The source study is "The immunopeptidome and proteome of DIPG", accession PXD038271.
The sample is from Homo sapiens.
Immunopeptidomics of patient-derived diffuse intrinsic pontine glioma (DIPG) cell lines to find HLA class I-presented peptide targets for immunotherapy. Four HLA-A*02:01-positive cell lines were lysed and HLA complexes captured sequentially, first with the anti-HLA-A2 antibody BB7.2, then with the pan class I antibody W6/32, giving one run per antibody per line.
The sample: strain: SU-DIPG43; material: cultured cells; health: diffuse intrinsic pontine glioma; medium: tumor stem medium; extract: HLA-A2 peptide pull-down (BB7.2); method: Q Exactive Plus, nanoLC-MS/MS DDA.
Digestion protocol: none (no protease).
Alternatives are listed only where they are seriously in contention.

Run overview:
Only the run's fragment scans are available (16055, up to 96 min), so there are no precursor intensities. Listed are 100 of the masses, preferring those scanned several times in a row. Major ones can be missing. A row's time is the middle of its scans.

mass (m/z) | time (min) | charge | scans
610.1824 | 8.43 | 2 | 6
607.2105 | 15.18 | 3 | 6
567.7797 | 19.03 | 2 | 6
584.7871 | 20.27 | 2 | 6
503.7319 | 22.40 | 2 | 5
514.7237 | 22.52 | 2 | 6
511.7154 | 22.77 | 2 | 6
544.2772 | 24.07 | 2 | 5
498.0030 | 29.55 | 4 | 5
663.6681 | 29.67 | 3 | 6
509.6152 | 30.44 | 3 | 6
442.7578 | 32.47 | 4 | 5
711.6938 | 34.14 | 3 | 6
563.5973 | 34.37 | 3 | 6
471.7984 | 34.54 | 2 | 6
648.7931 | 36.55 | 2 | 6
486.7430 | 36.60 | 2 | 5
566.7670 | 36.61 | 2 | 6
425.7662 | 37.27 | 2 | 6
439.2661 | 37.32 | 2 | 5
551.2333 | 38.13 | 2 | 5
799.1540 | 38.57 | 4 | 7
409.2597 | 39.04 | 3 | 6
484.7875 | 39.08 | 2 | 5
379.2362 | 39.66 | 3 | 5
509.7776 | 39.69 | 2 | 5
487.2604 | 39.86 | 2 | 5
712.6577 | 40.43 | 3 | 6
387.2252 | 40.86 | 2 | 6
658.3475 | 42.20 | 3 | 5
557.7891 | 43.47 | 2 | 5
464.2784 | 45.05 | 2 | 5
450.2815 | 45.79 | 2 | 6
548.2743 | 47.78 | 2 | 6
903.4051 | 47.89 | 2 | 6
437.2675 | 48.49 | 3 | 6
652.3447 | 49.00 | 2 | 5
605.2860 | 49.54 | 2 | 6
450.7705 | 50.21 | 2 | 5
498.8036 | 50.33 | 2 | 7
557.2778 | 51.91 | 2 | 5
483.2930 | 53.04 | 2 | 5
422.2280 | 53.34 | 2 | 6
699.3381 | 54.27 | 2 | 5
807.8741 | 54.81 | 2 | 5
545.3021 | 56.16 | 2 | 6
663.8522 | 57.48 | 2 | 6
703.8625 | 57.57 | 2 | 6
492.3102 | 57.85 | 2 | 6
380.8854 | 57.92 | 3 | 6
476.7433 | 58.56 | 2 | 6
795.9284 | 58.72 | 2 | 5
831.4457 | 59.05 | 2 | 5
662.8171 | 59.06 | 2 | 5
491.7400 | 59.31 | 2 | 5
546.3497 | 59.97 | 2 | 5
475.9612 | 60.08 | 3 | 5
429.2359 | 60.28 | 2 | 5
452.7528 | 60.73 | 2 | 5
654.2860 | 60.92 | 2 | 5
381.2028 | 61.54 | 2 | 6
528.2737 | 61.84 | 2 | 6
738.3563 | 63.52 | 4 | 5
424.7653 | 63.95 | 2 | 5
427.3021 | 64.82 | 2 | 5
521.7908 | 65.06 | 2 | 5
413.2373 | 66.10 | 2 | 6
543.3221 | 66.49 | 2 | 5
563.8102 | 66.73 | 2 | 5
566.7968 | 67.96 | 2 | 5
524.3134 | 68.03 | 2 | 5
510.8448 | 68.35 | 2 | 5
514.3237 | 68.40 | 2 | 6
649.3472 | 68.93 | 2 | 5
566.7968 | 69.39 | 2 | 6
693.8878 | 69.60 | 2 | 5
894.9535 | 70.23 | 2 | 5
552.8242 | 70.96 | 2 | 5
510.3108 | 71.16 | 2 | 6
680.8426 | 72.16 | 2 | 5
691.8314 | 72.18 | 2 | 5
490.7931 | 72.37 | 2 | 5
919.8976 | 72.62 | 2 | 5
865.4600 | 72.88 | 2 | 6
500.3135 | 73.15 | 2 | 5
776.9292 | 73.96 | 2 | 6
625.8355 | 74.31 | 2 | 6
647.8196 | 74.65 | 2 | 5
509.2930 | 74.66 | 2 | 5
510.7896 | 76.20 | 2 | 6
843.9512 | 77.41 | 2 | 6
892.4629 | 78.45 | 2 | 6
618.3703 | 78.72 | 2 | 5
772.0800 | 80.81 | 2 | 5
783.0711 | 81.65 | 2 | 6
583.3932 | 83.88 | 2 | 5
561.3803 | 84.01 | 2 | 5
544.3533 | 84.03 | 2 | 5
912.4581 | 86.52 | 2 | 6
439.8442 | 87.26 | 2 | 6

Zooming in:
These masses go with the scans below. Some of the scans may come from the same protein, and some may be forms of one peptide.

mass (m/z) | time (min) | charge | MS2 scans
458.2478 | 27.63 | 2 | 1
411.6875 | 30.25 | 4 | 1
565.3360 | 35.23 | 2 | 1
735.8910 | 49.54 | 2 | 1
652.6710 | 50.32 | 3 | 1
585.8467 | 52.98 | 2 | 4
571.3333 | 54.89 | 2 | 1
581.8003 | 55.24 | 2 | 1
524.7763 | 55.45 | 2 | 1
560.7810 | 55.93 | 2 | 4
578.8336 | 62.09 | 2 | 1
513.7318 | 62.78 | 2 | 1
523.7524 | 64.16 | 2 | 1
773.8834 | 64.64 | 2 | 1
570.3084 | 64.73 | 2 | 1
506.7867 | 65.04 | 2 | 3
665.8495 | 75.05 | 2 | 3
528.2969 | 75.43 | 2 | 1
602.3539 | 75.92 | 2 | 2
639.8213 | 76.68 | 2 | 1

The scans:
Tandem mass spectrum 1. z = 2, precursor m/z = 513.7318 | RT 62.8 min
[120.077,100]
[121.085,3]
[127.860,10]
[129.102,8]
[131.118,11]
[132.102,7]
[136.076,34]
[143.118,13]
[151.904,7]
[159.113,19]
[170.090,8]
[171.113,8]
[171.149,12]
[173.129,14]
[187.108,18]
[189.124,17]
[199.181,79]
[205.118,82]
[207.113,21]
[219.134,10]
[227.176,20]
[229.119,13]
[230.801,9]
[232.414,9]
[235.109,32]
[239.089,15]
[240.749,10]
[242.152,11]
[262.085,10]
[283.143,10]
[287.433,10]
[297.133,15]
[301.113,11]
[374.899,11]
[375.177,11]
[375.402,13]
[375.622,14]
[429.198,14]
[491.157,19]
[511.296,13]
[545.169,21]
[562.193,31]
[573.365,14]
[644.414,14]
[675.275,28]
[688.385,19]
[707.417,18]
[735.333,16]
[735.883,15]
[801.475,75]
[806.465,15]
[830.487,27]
Peaks accounted for: y2+ (205.118), b5+ (562.193), b6+ (675.275), b5-NH3+ (545.169), b4+ (491.157), y2-H2O+ (187.108), b2+ (262.085)
Best match: NM[+15.9949]NDAIFSV
How sure: 0.99

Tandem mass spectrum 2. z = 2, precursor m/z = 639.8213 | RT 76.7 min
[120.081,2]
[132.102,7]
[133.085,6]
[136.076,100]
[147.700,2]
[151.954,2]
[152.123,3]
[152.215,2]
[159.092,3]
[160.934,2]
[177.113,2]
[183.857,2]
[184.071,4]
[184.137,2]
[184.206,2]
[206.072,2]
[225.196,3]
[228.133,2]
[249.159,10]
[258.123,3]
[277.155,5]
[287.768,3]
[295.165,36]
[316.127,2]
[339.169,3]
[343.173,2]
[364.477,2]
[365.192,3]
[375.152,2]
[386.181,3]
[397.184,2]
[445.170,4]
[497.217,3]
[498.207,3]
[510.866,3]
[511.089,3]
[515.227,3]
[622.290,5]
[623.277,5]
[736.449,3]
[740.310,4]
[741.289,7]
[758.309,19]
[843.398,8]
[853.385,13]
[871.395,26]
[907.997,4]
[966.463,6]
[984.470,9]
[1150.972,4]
Peaks accounted for: Imm-Y (136.076), y2+ (295.165), b8+ (871.395), b7+ (758.309), b8-H2O+ (853.385), b9+ (984.470), a8+ (843.398), b7-NH3+ (741.289), y1+ (132.102), b9-H2O+ (966.463), y2-H2O+ (277.155), int(WEE) (445.170), Imm-W (159.092), b4+ (515.227), int(AW) (258.123), b4-H2O+ (497.217), b3+ (386.181), int(GGI) (228.133), int(WE) (316.127)
Best match: QAWEEGGILYL
How sure: 0.95

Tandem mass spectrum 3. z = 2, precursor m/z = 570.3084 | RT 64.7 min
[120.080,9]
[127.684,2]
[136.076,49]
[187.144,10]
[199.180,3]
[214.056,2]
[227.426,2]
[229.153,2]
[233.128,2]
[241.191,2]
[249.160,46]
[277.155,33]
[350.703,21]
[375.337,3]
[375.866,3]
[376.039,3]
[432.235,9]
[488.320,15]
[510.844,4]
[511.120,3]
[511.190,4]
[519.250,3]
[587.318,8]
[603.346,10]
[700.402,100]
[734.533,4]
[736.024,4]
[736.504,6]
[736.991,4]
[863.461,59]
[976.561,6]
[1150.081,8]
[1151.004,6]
Peaks accounted for: y6+ (700.402), y7+ (863.461), Imm-Y (136.076), a2+ (249.160), b2+ (277.155), y6++ (350.703), y4+ (488.320), y5+ (603.346), y7++ (432.235)
Best match: YLYPDLSRL
How sure: 0.99

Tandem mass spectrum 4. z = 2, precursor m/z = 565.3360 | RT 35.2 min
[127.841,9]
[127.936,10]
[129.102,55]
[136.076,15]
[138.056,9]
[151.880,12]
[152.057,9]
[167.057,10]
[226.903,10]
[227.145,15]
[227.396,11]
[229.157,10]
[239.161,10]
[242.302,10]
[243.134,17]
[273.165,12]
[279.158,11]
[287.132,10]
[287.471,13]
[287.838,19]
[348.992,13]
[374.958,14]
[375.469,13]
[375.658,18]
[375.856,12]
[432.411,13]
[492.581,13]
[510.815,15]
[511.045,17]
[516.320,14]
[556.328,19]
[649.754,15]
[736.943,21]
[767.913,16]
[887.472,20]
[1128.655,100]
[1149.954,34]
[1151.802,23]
Peaks accounted for: -
Best match: unknown

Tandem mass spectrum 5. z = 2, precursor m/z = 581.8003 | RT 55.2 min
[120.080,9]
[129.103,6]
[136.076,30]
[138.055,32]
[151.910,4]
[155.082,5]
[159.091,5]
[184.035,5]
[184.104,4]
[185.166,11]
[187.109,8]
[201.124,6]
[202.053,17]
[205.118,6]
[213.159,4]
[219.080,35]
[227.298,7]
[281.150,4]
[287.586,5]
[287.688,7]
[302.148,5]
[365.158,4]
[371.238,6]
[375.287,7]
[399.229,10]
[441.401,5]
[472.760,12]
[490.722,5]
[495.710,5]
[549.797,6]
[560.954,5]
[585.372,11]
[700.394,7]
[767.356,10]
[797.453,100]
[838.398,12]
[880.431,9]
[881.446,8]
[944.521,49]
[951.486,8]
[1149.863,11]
Peaks accounted for: y7+ (797.453), y8+ (944.521), b2+ (219.080), y8++ (472.760), y5+ (585.372), y7++ (399.229), Imm-F (120.080), y6+ (700.394), y3+ (371.238), p-CH4SO++ (549.797), b3-CH4SO+ (302.148), b2-CH4SO+ (155.082)
Best match: AM[+15.9949]FPDTIPRV
How sure: 0.95

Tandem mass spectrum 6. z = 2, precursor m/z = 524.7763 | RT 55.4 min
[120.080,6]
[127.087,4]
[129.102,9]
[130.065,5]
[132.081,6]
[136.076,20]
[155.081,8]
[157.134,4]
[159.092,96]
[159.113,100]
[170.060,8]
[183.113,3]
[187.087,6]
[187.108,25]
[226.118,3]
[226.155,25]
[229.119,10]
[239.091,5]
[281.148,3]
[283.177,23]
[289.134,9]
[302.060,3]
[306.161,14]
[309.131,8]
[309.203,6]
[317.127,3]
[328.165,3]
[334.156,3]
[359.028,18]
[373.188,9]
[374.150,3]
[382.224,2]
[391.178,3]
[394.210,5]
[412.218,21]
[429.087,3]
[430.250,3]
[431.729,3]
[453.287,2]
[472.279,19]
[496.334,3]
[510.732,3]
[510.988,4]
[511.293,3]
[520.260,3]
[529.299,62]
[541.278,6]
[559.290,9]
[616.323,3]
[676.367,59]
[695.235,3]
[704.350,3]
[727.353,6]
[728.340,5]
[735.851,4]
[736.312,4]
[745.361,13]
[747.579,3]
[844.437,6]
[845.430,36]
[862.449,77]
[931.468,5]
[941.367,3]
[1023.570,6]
Peaks accounted for: a2+ (159.113), Imm-W (159.092), y7+ (862.449), y5+ (529.299), y6+ (676.367), y7-NH3+ (845.430), int(PK) (226.155), b2+ (187.108), int(GPK) (283.177), int(GPKE) (412.218), y4+ (472.279), int(WF-CO) (306.161), y2-H2O+ (229.119), b3+ (373.188), int(GP) (155.081), y7-H2O+ (844.437), Imm-F (120.080), b8+ (931.468), int(GP-CO) (127.087), int(WFG) (391.178), y7++ (431.729), y5-H2O+ (511.293), b4+ (520.260), int(WF) (334.156)
Best match: SVWFGPKEV
How sure: 0.95

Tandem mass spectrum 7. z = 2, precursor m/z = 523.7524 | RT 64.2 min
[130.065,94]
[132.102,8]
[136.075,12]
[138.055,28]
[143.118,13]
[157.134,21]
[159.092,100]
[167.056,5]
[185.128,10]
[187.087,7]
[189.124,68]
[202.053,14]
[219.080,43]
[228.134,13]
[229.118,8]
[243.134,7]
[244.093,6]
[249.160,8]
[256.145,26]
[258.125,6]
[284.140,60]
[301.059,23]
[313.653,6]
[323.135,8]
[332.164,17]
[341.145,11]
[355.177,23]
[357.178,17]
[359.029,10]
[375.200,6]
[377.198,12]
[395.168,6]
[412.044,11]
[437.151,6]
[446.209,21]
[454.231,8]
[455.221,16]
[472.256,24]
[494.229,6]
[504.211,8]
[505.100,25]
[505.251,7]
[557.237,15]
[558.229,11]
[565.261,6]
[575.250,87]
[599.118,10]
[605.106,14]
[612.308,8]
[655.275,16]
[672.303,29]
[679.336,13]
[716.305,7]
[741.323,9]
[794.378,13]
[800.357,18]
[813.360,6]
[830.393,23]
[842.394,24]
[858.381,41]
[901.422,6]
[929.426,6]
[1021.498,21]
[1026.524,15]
Peaks accounted for: Imm-W (159.092), b5+ (575.250), y2+ (189.124), b2+ (219.080), b7+ (858.381), b6+ (672.303), y4+ (472.256), a7+ (830.393), int(PWA) (355.177), b4+ (446.209), b3+ (332.164), int(LNE) (357.178), b6-NH3+ (655.275), b5-H2O+ (557.237), b5-NH3+ (558.229), int(NEP) (341.145), int(NEP-H2O) (323.135), int(M[+15.9949]LNE) (504.211), int(LNEP) (454.231), b8+ (929.426), y3+ (375.200), a8+ (901.422)
Best match: AM[+15.9949]LNEPWAV
How sure: 0.99

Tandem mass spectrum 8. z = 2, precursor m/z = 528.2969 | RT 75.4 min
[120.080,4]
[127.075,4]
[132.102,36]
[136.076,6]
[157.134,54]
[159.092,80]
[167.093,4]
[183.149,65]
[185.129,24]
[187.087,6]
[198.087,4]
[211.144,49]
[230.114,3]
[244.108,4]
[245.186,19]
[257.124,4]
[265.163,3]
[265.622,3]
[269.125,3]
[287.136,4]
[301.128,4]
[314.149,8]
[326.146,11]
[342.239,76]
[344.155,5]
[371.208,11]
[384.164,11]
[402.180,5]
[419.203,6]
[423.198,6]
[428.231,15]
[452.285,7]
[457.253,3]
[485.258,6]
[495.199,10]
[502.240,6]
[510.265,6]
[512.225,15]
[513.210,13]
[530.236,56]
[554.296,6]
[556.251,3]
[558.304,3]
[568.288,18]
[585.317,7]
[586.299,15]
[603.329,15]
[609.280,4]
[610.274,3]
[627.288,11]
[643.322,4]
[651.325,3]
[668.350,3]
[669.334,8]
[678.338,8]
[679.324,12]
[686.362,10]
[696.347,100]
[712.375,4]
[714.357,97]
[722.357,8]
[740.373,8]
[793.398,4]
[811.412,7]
Peaks accounted for: b7-H2O+ (696.347), b7+ (714.357), Imm-W (159.092), y3+ (342.239), int(PL-CO) (183.149), a2+ (157.134), int(PL) (211.144), y1+ (132.102), b2+ (185.129), y2+ (245.186), b6-H2O+ (568.288), b4+ (428.231), b6+ (586.299), b3+ (371.208), a7+ (686.362), b8+ (811.412), y4-H2O+ (452.285), int(WGGT) (402.180), int(GGTQ) (344.155), int(WGG) (301.128), b8-H2O+ (793.398), int(WG) (244.108), int(GTQ) (287.136), a6+ (558.304), int(GTQ-H2O) (269.125), int(TQ) (230.114)
Best match: ALWGGTQPLL
How sure: 0.99

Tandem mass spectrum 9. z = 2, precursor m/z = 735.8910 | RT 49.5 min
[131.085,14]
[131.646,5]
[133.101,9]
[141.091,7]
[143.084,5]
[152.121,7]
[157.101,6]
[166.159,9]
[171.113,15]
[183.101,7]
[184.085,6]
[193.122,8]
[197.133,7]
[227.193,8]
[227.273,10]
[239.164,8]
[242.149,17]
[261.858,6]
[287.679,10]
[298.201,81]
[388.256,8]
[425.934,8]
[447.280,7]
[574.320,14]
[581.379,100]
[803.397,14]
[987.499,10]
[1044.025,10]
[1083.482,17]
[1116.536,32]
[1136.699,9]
Peaks accounted for: y10+ (1116.536), b3+ (242.149), b2+ (171.113), y5+ (574.320), y7+ (803.397), y9+ (987.499), y3+ (388.256)
Best match: VAAIEALNDGELQK
How sure: 0.98

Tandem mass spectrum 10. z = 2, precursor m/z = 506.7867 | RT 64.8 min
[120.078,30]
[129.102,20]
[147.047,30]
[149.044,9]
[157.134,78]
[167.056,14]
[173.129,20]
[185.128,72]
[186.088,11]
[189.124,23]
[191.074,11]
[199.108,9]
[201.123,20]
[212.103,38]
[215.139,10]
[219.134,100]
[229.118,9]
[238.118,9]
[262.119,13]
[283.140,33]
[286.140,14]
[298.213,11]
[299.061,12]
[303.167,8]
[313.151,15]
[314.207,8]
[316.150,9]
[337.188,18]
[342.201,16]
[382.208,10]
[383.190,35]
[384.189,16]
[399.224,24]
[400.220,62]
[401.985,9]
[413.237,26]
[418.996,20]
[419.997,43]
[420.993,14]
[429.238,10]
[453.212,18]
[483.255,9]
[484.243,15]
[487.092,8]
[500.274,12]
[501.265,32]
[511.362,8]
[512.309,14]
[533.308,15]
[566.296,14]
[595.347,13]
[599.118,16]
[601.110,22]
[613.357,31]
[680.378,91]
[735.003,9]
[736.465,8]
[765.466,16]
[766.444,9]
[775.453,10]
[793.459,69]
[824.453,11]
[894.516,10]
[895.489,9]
Peaks accounted for: a2+ (157.134), b2+ (185.128), y4+ (400.220), y4-NH3+ (383.190), int(PNA) (283.140), y5+ (501.265), b6+ (613.357), b4+ (413.237), y2+ (189.124), int(TPNA) (384.189), int(LLD) (342.201), y5-NH3+ (484.243), int(TPN) (313.151), b5+ (512.309), y3-NH3+ (286.140), b6-H2O+ (595.347), b8+ (824.453), b3+ (298.213), int(LDVT) (429.238), y4-H2O+ (382.208), b9+ (895.489), int(DVT) (316.150), y5-H2O+ (483.255), y3+ (303.167)
Best match: ALLDVTPNAV
How sure: 0.99

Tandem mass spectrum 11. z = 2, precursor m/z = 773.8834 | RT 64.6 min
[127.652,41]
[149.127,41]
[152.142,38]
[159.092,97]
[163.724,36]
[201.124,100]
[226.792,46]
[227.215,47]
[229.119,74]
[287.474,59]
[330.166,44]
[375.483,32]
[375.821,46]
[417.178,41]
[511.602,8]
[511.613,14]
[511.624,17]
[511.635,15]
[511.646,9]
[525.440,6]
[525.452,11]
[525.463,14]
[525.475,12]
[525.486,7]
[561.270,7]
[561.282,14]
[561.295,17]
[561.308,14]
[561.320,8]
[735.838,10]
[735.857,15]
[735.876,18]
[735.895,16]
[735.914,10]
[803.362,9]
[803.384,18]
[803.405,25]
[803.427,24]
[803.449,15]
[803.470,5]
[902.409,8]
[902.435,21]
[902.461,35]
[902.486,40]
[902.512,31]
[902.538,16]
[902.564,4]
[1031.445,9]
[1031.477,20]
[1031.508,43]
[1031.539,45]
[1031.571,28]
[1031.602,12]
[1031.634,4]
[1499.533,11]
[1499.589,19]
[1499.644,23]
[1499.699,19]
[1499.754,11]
Peaks accounted for: a2+ (201.124), Imm-W (159.092), b2+ (229.119), y9+ (1031.539), b3+ (330.166), int(TWE) (417.178), y8+ (902.486), y7+ (803.405), y5+ (561.282)
Best match: EVTWEVLEGEVEK
How sure: 0.80
Runners-up: none of these - 0.20

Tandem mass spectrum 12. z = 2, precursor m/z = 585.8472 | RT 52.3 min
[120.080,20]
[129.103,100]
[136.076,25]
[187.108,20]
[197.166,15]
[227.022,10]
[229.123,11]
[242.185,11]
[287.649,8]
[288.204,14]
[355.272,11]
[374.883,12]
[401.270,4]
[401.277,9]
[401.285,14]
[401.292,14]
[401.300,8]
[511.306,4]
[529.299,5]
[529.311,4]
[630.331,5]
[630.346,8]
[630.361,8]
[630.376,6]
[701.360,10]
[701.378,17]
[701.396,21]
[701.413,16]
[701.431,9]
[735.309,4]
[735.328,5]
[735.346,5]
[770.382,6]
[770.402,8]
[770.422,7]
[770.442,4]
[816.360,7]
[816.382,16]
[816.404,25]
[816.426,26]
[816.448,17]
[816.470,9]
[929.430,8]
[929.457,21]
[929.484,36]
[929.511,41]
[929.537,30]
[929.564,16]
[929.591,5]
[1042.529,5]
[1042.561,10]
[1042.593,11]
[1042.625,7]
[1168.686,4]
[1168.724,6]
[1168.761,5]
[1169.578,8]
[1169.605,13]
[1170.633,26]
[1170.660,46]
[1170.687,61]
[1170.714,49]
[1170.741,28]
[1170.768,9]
Peaks accounted for: p+ (1170.687), y9+ (929.511), y8+ (816.426), y7+ (701.396), y3+ (401.285), y2+ (288.204), y10+ (1042.593), b2+ (242.185), b3+ (355.272), y6+ (630.361), b8+ (770.402)
Best match: KLLDAGGDLRL
How sure: 0.99

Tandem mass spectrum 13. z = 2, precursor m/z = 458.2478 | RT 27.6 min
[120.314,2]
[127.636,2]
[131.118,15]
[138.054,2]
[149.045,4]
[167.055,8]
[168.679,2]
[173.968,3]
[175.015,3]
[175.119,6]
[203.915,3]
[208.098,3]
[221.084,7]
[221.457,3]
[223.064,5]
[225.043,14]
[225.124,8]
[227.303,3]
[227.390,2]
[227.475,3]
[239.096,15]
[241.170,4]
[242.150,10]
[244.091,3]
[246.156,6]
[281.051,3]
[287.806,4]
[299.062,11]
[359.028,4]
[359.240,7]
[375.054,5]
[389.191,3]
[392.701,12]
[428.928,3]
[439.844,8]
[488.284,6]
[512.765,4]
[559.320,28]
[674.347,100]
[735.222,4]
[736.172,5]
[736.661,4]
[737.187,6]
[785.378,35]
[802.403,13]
Peaks accounted for: y6+ (674.347), y7-NH3+ (785.378), y5+ (559.320), y7+ (802.403), y7-H2O++ (392.701), b2+ (242.150), b2-NH3+ (225.124), y3+ (359.240), y2+ (246.156), y4+ (488.284), y1+ (175.119), int(QD) (244.091)
Best match: LQDAEIAR
How sure: 0.99

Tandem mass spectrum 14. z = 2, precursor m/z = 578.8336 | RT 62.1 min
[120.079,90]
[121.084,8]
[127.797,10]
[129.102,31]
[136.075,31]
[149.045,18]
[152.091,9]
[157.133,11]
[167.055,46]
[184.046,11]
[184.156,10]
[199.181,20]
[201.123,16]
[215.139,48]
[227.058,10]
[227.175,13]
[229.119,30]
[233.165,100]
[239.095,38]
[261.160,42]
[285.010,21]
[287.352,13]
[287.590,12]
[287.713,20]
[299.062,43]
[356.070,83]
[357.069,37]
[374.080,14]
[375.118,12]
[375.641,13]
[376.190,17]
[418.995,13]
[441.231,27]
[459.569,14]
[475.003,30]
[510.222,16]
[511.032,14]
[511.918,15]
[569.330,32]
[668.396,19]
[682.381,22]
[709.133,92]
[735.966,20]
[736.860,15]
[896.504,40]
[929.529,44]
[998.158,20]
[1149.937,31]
Peaks accounted for: a2+ (233.165), Imm-F (120.079), y2+ (215.139), b2+ (261.160), y8+ (896.504), y5+ (569.330), y4+ (441.231), y6+ (668.396), b3+ (376.190), Imm-F 13C (121.084)
Best match: FLDLVKPEPV
How sure: 0.99

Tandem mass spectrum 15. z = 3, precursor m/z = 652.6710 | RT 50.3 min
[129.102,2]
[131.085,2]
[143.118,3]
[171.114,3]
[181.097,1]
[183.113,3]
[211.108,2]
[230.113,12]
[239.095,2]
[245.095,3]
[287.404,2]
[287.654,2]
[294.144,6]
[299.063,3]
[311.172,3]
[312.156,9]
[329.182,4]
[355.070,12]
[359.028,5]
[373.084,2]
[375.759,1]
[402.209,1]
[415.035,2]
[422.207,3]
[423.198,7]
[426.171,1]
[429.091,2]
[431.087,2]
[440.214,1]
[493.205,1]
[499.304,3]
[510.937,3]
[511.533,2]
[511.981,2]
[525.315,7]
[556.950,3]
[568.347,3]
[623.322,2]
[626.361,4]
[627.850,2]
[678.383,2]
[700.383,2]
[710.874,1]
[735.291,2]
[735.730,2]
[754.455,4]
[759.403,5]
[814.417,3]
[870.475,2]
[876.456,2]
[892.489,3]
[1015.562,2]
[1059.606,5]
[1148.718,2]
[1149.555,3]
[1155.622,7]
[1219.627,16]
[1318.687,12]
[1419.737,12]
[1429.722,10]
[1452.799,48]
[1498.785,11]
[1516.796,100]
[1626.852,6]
Peaks accounted for: y14+ (1516.796), y14-CH4SO+ (1452.799), y11+ (1219.627), int(TQ) (230.113), y12+ (1318.687), y13+ (1419.737), y14-H2O+ (1498.785), b3+ (312.156), y11-CH4SO+ (1155.622), y5+ (525.315), y15-H2O+ (1626.852), b3-H2O+ (294.144), y7+ (754.455), int(VTQ) (329.182), y6+ (626.361), y15-NH3++ (814.417), int(VTQ-H2O) (311.172), a2+ (183.113), b4-H2O+ (422.207), y9+ (1015.562), b2+ (211.108), b4+ (440.214)
Best match: [-17.0265]-QVTQPTVGM[+15.9949]NFKTPRGPV
How sure: 0.99

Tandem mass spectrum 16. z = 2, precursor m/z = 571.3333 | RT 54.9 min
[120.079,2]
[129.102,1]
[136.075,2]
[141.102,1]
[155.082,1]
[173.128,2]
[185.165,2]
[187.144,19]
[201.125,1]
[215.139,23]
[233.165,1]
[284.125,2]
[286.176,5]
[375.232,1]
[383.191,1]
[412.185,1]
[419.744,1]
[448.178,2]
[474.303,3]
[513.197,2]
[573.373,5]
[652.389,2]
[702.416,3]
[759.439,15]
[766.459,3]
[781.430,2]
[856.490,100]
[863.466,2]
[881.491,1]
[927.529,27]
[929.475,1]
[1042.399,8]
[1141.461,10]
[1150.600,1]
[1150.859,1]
Peaks accounted for: y8+ (856.490), y9+ (927.529), b2+ (215.139), a2+ (187.144), y7+ (759.439), b3+ (286.176), y5+ (573.373), y6+ (702.416), y4+ (474.303), int(PGE) (284.125), int(PGEV) (383.191), y8-H2O++ (419.744), int(PG) (155.082)
Best match: TLAPGEVLRSV
How sure: 0.99

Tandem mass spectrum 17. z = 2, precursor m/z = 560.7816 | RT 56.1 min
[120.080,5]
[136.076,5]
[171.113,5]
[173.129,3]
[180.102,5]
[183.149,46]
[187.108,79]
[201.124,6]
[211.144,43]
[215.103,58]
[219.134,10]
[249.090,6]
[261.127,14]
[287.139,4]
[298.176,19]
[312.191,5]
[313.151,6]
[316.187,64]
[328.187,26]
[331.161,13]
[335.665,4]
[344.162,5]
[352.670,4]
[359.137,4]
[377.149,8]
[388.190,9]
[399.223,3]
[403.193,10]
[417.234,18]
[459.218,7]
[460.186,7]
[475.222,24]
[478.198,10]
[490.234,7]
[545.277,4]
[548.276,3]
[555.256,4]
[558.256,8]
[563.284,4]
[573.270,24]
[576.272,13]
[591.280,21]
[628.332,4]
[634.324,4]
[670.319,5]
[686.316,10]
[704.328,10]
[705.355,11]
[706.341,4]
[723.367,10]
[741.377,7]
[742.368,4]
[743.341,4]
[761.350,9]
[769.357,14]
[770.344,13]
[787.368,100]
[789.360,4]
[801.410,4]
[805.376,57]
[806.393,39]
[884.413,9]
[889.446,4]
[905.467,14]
Peaks accounted for: b7-H2O+ (787.368), y3+ (316.187), b7+ (805.376), b3+ (328.187), b4+ (475.222), y3-H2O+ (298.176), y4+ (417.234), b5+ (576.272), int(TQT) (331.161), y2+ (219.134), b6+ (704.328), int(M[+15.9949]TQT) (478.198), b6-H2O+ (686.316), b8-H2O+ (884.413), b5-H2O+ (558.256), int(M[+15.9949]TQ) (377.149), b7-CH4SO+ (741.377), a2+ (201.124), int(TQT-H2O) (313.151), int(TPL) (312.191), int(M[+15.9949]TQ-H2O) (359.137), y6-H2O+ (628.332), a5+ (548.276), y4-H2O+ (399.223)
Best match: DIVM[+15.9949]TQTPLS
How sure: 0.95

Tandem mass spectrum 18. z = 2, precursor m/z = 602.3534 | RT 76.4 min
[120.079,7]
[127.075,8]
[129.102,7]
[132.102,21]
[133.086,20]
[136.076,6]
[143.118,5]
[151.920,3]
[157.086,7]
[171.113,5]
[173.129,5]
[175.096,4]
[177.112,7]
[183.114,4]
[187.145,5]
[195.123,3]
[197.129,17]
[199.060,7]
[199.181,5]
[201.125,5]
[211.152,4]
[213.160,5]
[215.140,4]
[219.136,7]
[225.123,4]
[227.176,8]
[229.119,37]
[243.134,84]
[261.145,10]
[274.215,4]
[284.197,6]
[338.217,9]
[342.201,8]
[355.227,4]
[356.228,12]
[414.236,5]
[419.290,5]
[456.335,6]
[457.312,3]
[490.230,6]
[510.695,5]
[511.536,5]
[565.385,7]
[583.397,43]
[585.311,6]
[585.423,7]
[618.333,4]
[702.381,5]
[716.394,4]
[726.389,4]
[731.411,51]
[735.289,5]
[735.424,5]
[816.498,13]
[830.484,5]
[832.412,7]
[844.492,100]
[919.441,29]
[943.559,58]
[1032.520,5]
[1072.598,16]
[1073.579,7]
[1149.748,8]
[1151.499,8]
Peaks accounted for: b8+ (844.492), y2-H2O+ (243.134), b9+ (943.559), b7+ (731.411), int(VE) (229.119), y1+ (132.102), b10+ (1072.598), a8+ (816.498), y2+ (261.145), y3-H2O+ (342.201), int(LL) (227.176), Imm-F (120.079), int(GLL) (284.197), int(LL-CO) (199.181), int(VE-CO) (201.125), int(LV) (213.160), int(LG) (171.113), int(LG-CO) (143.118), b4+ (414.236), b6+ (618.333)
Best match: KLGDFGLLVEL
How sure: 0.99

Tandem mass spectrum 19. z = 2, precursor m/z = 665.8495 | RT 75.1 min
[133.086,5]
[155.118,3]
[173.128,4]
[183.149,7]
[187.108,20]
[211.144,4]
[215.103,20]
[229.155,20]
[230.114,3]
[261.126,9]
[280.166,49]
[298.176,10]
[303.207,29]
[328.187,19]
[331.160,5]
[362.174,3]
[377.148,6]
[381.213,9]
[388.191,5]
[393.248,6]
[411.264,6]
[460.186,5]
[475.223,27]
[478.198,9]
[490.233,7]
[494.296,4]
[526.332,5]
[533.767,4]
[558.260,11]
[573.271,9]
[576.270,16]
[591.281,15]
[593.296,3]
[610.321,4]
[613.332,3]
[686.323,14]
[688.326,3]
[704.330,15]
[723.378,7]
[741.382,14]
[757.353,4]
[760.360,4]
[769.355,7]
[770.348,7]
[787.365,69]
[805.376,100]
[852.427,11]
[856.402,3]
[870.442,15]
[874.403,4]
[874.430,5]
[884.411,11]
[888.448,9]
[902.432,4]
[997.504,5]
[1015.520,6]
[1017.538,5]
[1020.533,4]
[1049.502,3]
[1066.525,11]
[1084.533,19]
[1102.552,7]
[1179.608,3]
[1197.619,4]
Relative to scan 17, the neutral mass is about 210.14 Da heavier. Shared peaks include scan 17's b3+, b4+, b5+, b6+ and b7+.
Peaks accounted for: b7+ (805.376), b7-H2O+ (787.365), b4+ (475.223), y2+ (229.155), b10-H2O+ (1084.533), b3+ (328.187), b5+ (576.270), b6+ (704.330), b7-CH4SO+ (741.382), b6-H2O+ (686.323), b8-H2O+ (884.411), b5-H2O+ (558.260), y3-H2O+ (298.176), int(M[+15.9949]TQT) (478.198), b10+ (1102.552), y4-H2O+ (411.264), int(M[+15.9949]TQ) (377.148), b9+ (1015.520), a8+ (874.430), int(TQT) (331.160), b9-H2O+ (997.504), b11-H2O+ (1197.619), y2-H2O+ (211.144), b8+ (902.432), int(TQ) (230.114)
Best match: DIVM[+15.9949]TQTPLSLP
How sure: 0.98

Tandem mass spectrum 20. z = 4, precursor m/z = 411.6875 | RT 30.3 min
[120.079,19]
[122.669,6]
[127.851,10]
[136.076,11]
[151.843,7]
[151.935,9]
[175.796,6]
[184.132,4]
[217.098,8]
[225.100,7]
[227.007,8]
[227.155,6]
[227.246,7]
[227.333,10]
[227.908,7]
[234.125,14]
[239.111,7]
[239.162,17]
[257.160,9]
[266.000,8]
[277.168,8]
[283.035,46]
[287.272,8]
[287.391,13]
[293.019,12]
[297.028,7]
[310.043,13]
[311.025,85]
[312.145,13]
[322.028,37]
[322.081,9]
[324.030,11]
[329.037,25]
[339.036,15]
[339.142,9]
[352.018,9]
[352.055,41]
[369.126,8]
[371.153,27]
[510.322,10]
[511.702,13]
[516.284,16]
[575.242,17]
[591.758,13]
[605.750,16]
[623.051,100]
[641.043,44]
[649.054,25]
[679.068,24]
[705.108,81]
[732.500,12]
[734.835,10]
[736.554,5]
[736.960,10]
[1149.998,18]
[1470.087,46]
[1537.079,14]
Peaks accounted for: -
Best match: not identified

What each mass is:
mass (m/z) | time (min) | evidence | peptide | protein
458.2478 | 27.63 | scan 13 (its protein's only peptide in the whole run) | LQDAEIAR | S100A6 (rests on one peptide)
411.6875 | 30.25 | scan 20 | no label | -
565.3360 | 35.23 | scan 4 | no label | -
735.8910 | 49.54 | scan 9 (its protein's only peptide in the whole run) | VAAIEALNDGELQK | ST13P4 (or a close relative) (rests on one peptide)
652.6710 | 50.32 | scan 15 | [-17.0265]-QVTQPTVGM[+15.9949]NFKTPRGPV | RPS17
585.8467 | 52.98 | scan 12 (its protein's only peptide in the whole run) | KLLDAGGDLRL | TEX14 (rests on one peptide)
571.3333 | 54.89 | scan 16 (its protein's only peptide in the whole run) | TLAPGEVLRSV | LLGL1 (rests on one peptide)
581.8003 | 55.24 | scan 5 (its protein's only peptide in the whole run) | AM[+15.9949]FPDTIPRV | EPHA6 (rests on one peptide)
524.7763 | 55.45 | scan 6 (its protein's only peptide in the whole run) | SVWFGPKEV | FLVCR1 (rests on one peptide)
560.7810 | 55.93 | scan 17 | DIVM[+15.9949]TQTPLS | IGKV2-40 (or a close relative)
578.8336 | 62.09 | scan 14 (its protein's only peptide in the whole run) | FLDLVKPEPV | HACD3 (rests on one peptide)
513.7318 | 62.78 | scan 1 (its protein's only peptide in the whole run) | NM[+15.9949]NDAIFSV | JRK (rests on one peptide)
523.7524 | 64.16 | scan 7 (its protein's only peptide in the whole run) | AM[+15.9949]LNEPWAV | RNF31 (rests on one peptide)
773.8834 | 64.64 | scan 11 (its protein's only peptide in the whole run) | EVTWEVLEGEVEK (uncertain) | SSB, if the peptide is right (rests on one peptide)
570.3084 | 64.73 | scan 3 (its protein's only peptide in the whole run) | YLYPDLSRL | SLC6A11 (rests on one peptide)
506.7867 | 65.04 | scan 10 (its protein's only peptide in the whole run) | ALLDVTPNAV | TJP1 (rests on one peptide)
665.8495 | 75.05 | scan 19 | DIVM[+15.9949]TQTPLSLP | IGKV2-40
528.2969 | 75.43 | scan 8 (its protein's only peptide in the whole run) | ALWGGTQPLL | TMEM234 (rests on one peptide)
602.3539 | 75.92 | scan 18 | KLGDFGLLVEL | PKMYT1
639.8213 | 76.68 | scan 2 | QAWEEGGILYL | PKMYT1

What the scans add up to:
- Scans 2 and 18: 2 peptides of Membrane-associated tyrosine- and threonine-specific cdc2-inhibitory kinase (PKMYT1, Q99640). These scans cover residues 175-185 and 248-258 of its 499 residues.
- Scans 17 and 19: 2 peptides of Immunoglobulin kappa variable 2-40 (IGKV2-40, A0A087WW87). These scans cover residues 21-32 of its 121 residues. 1 of the peptides could also come from a close relative.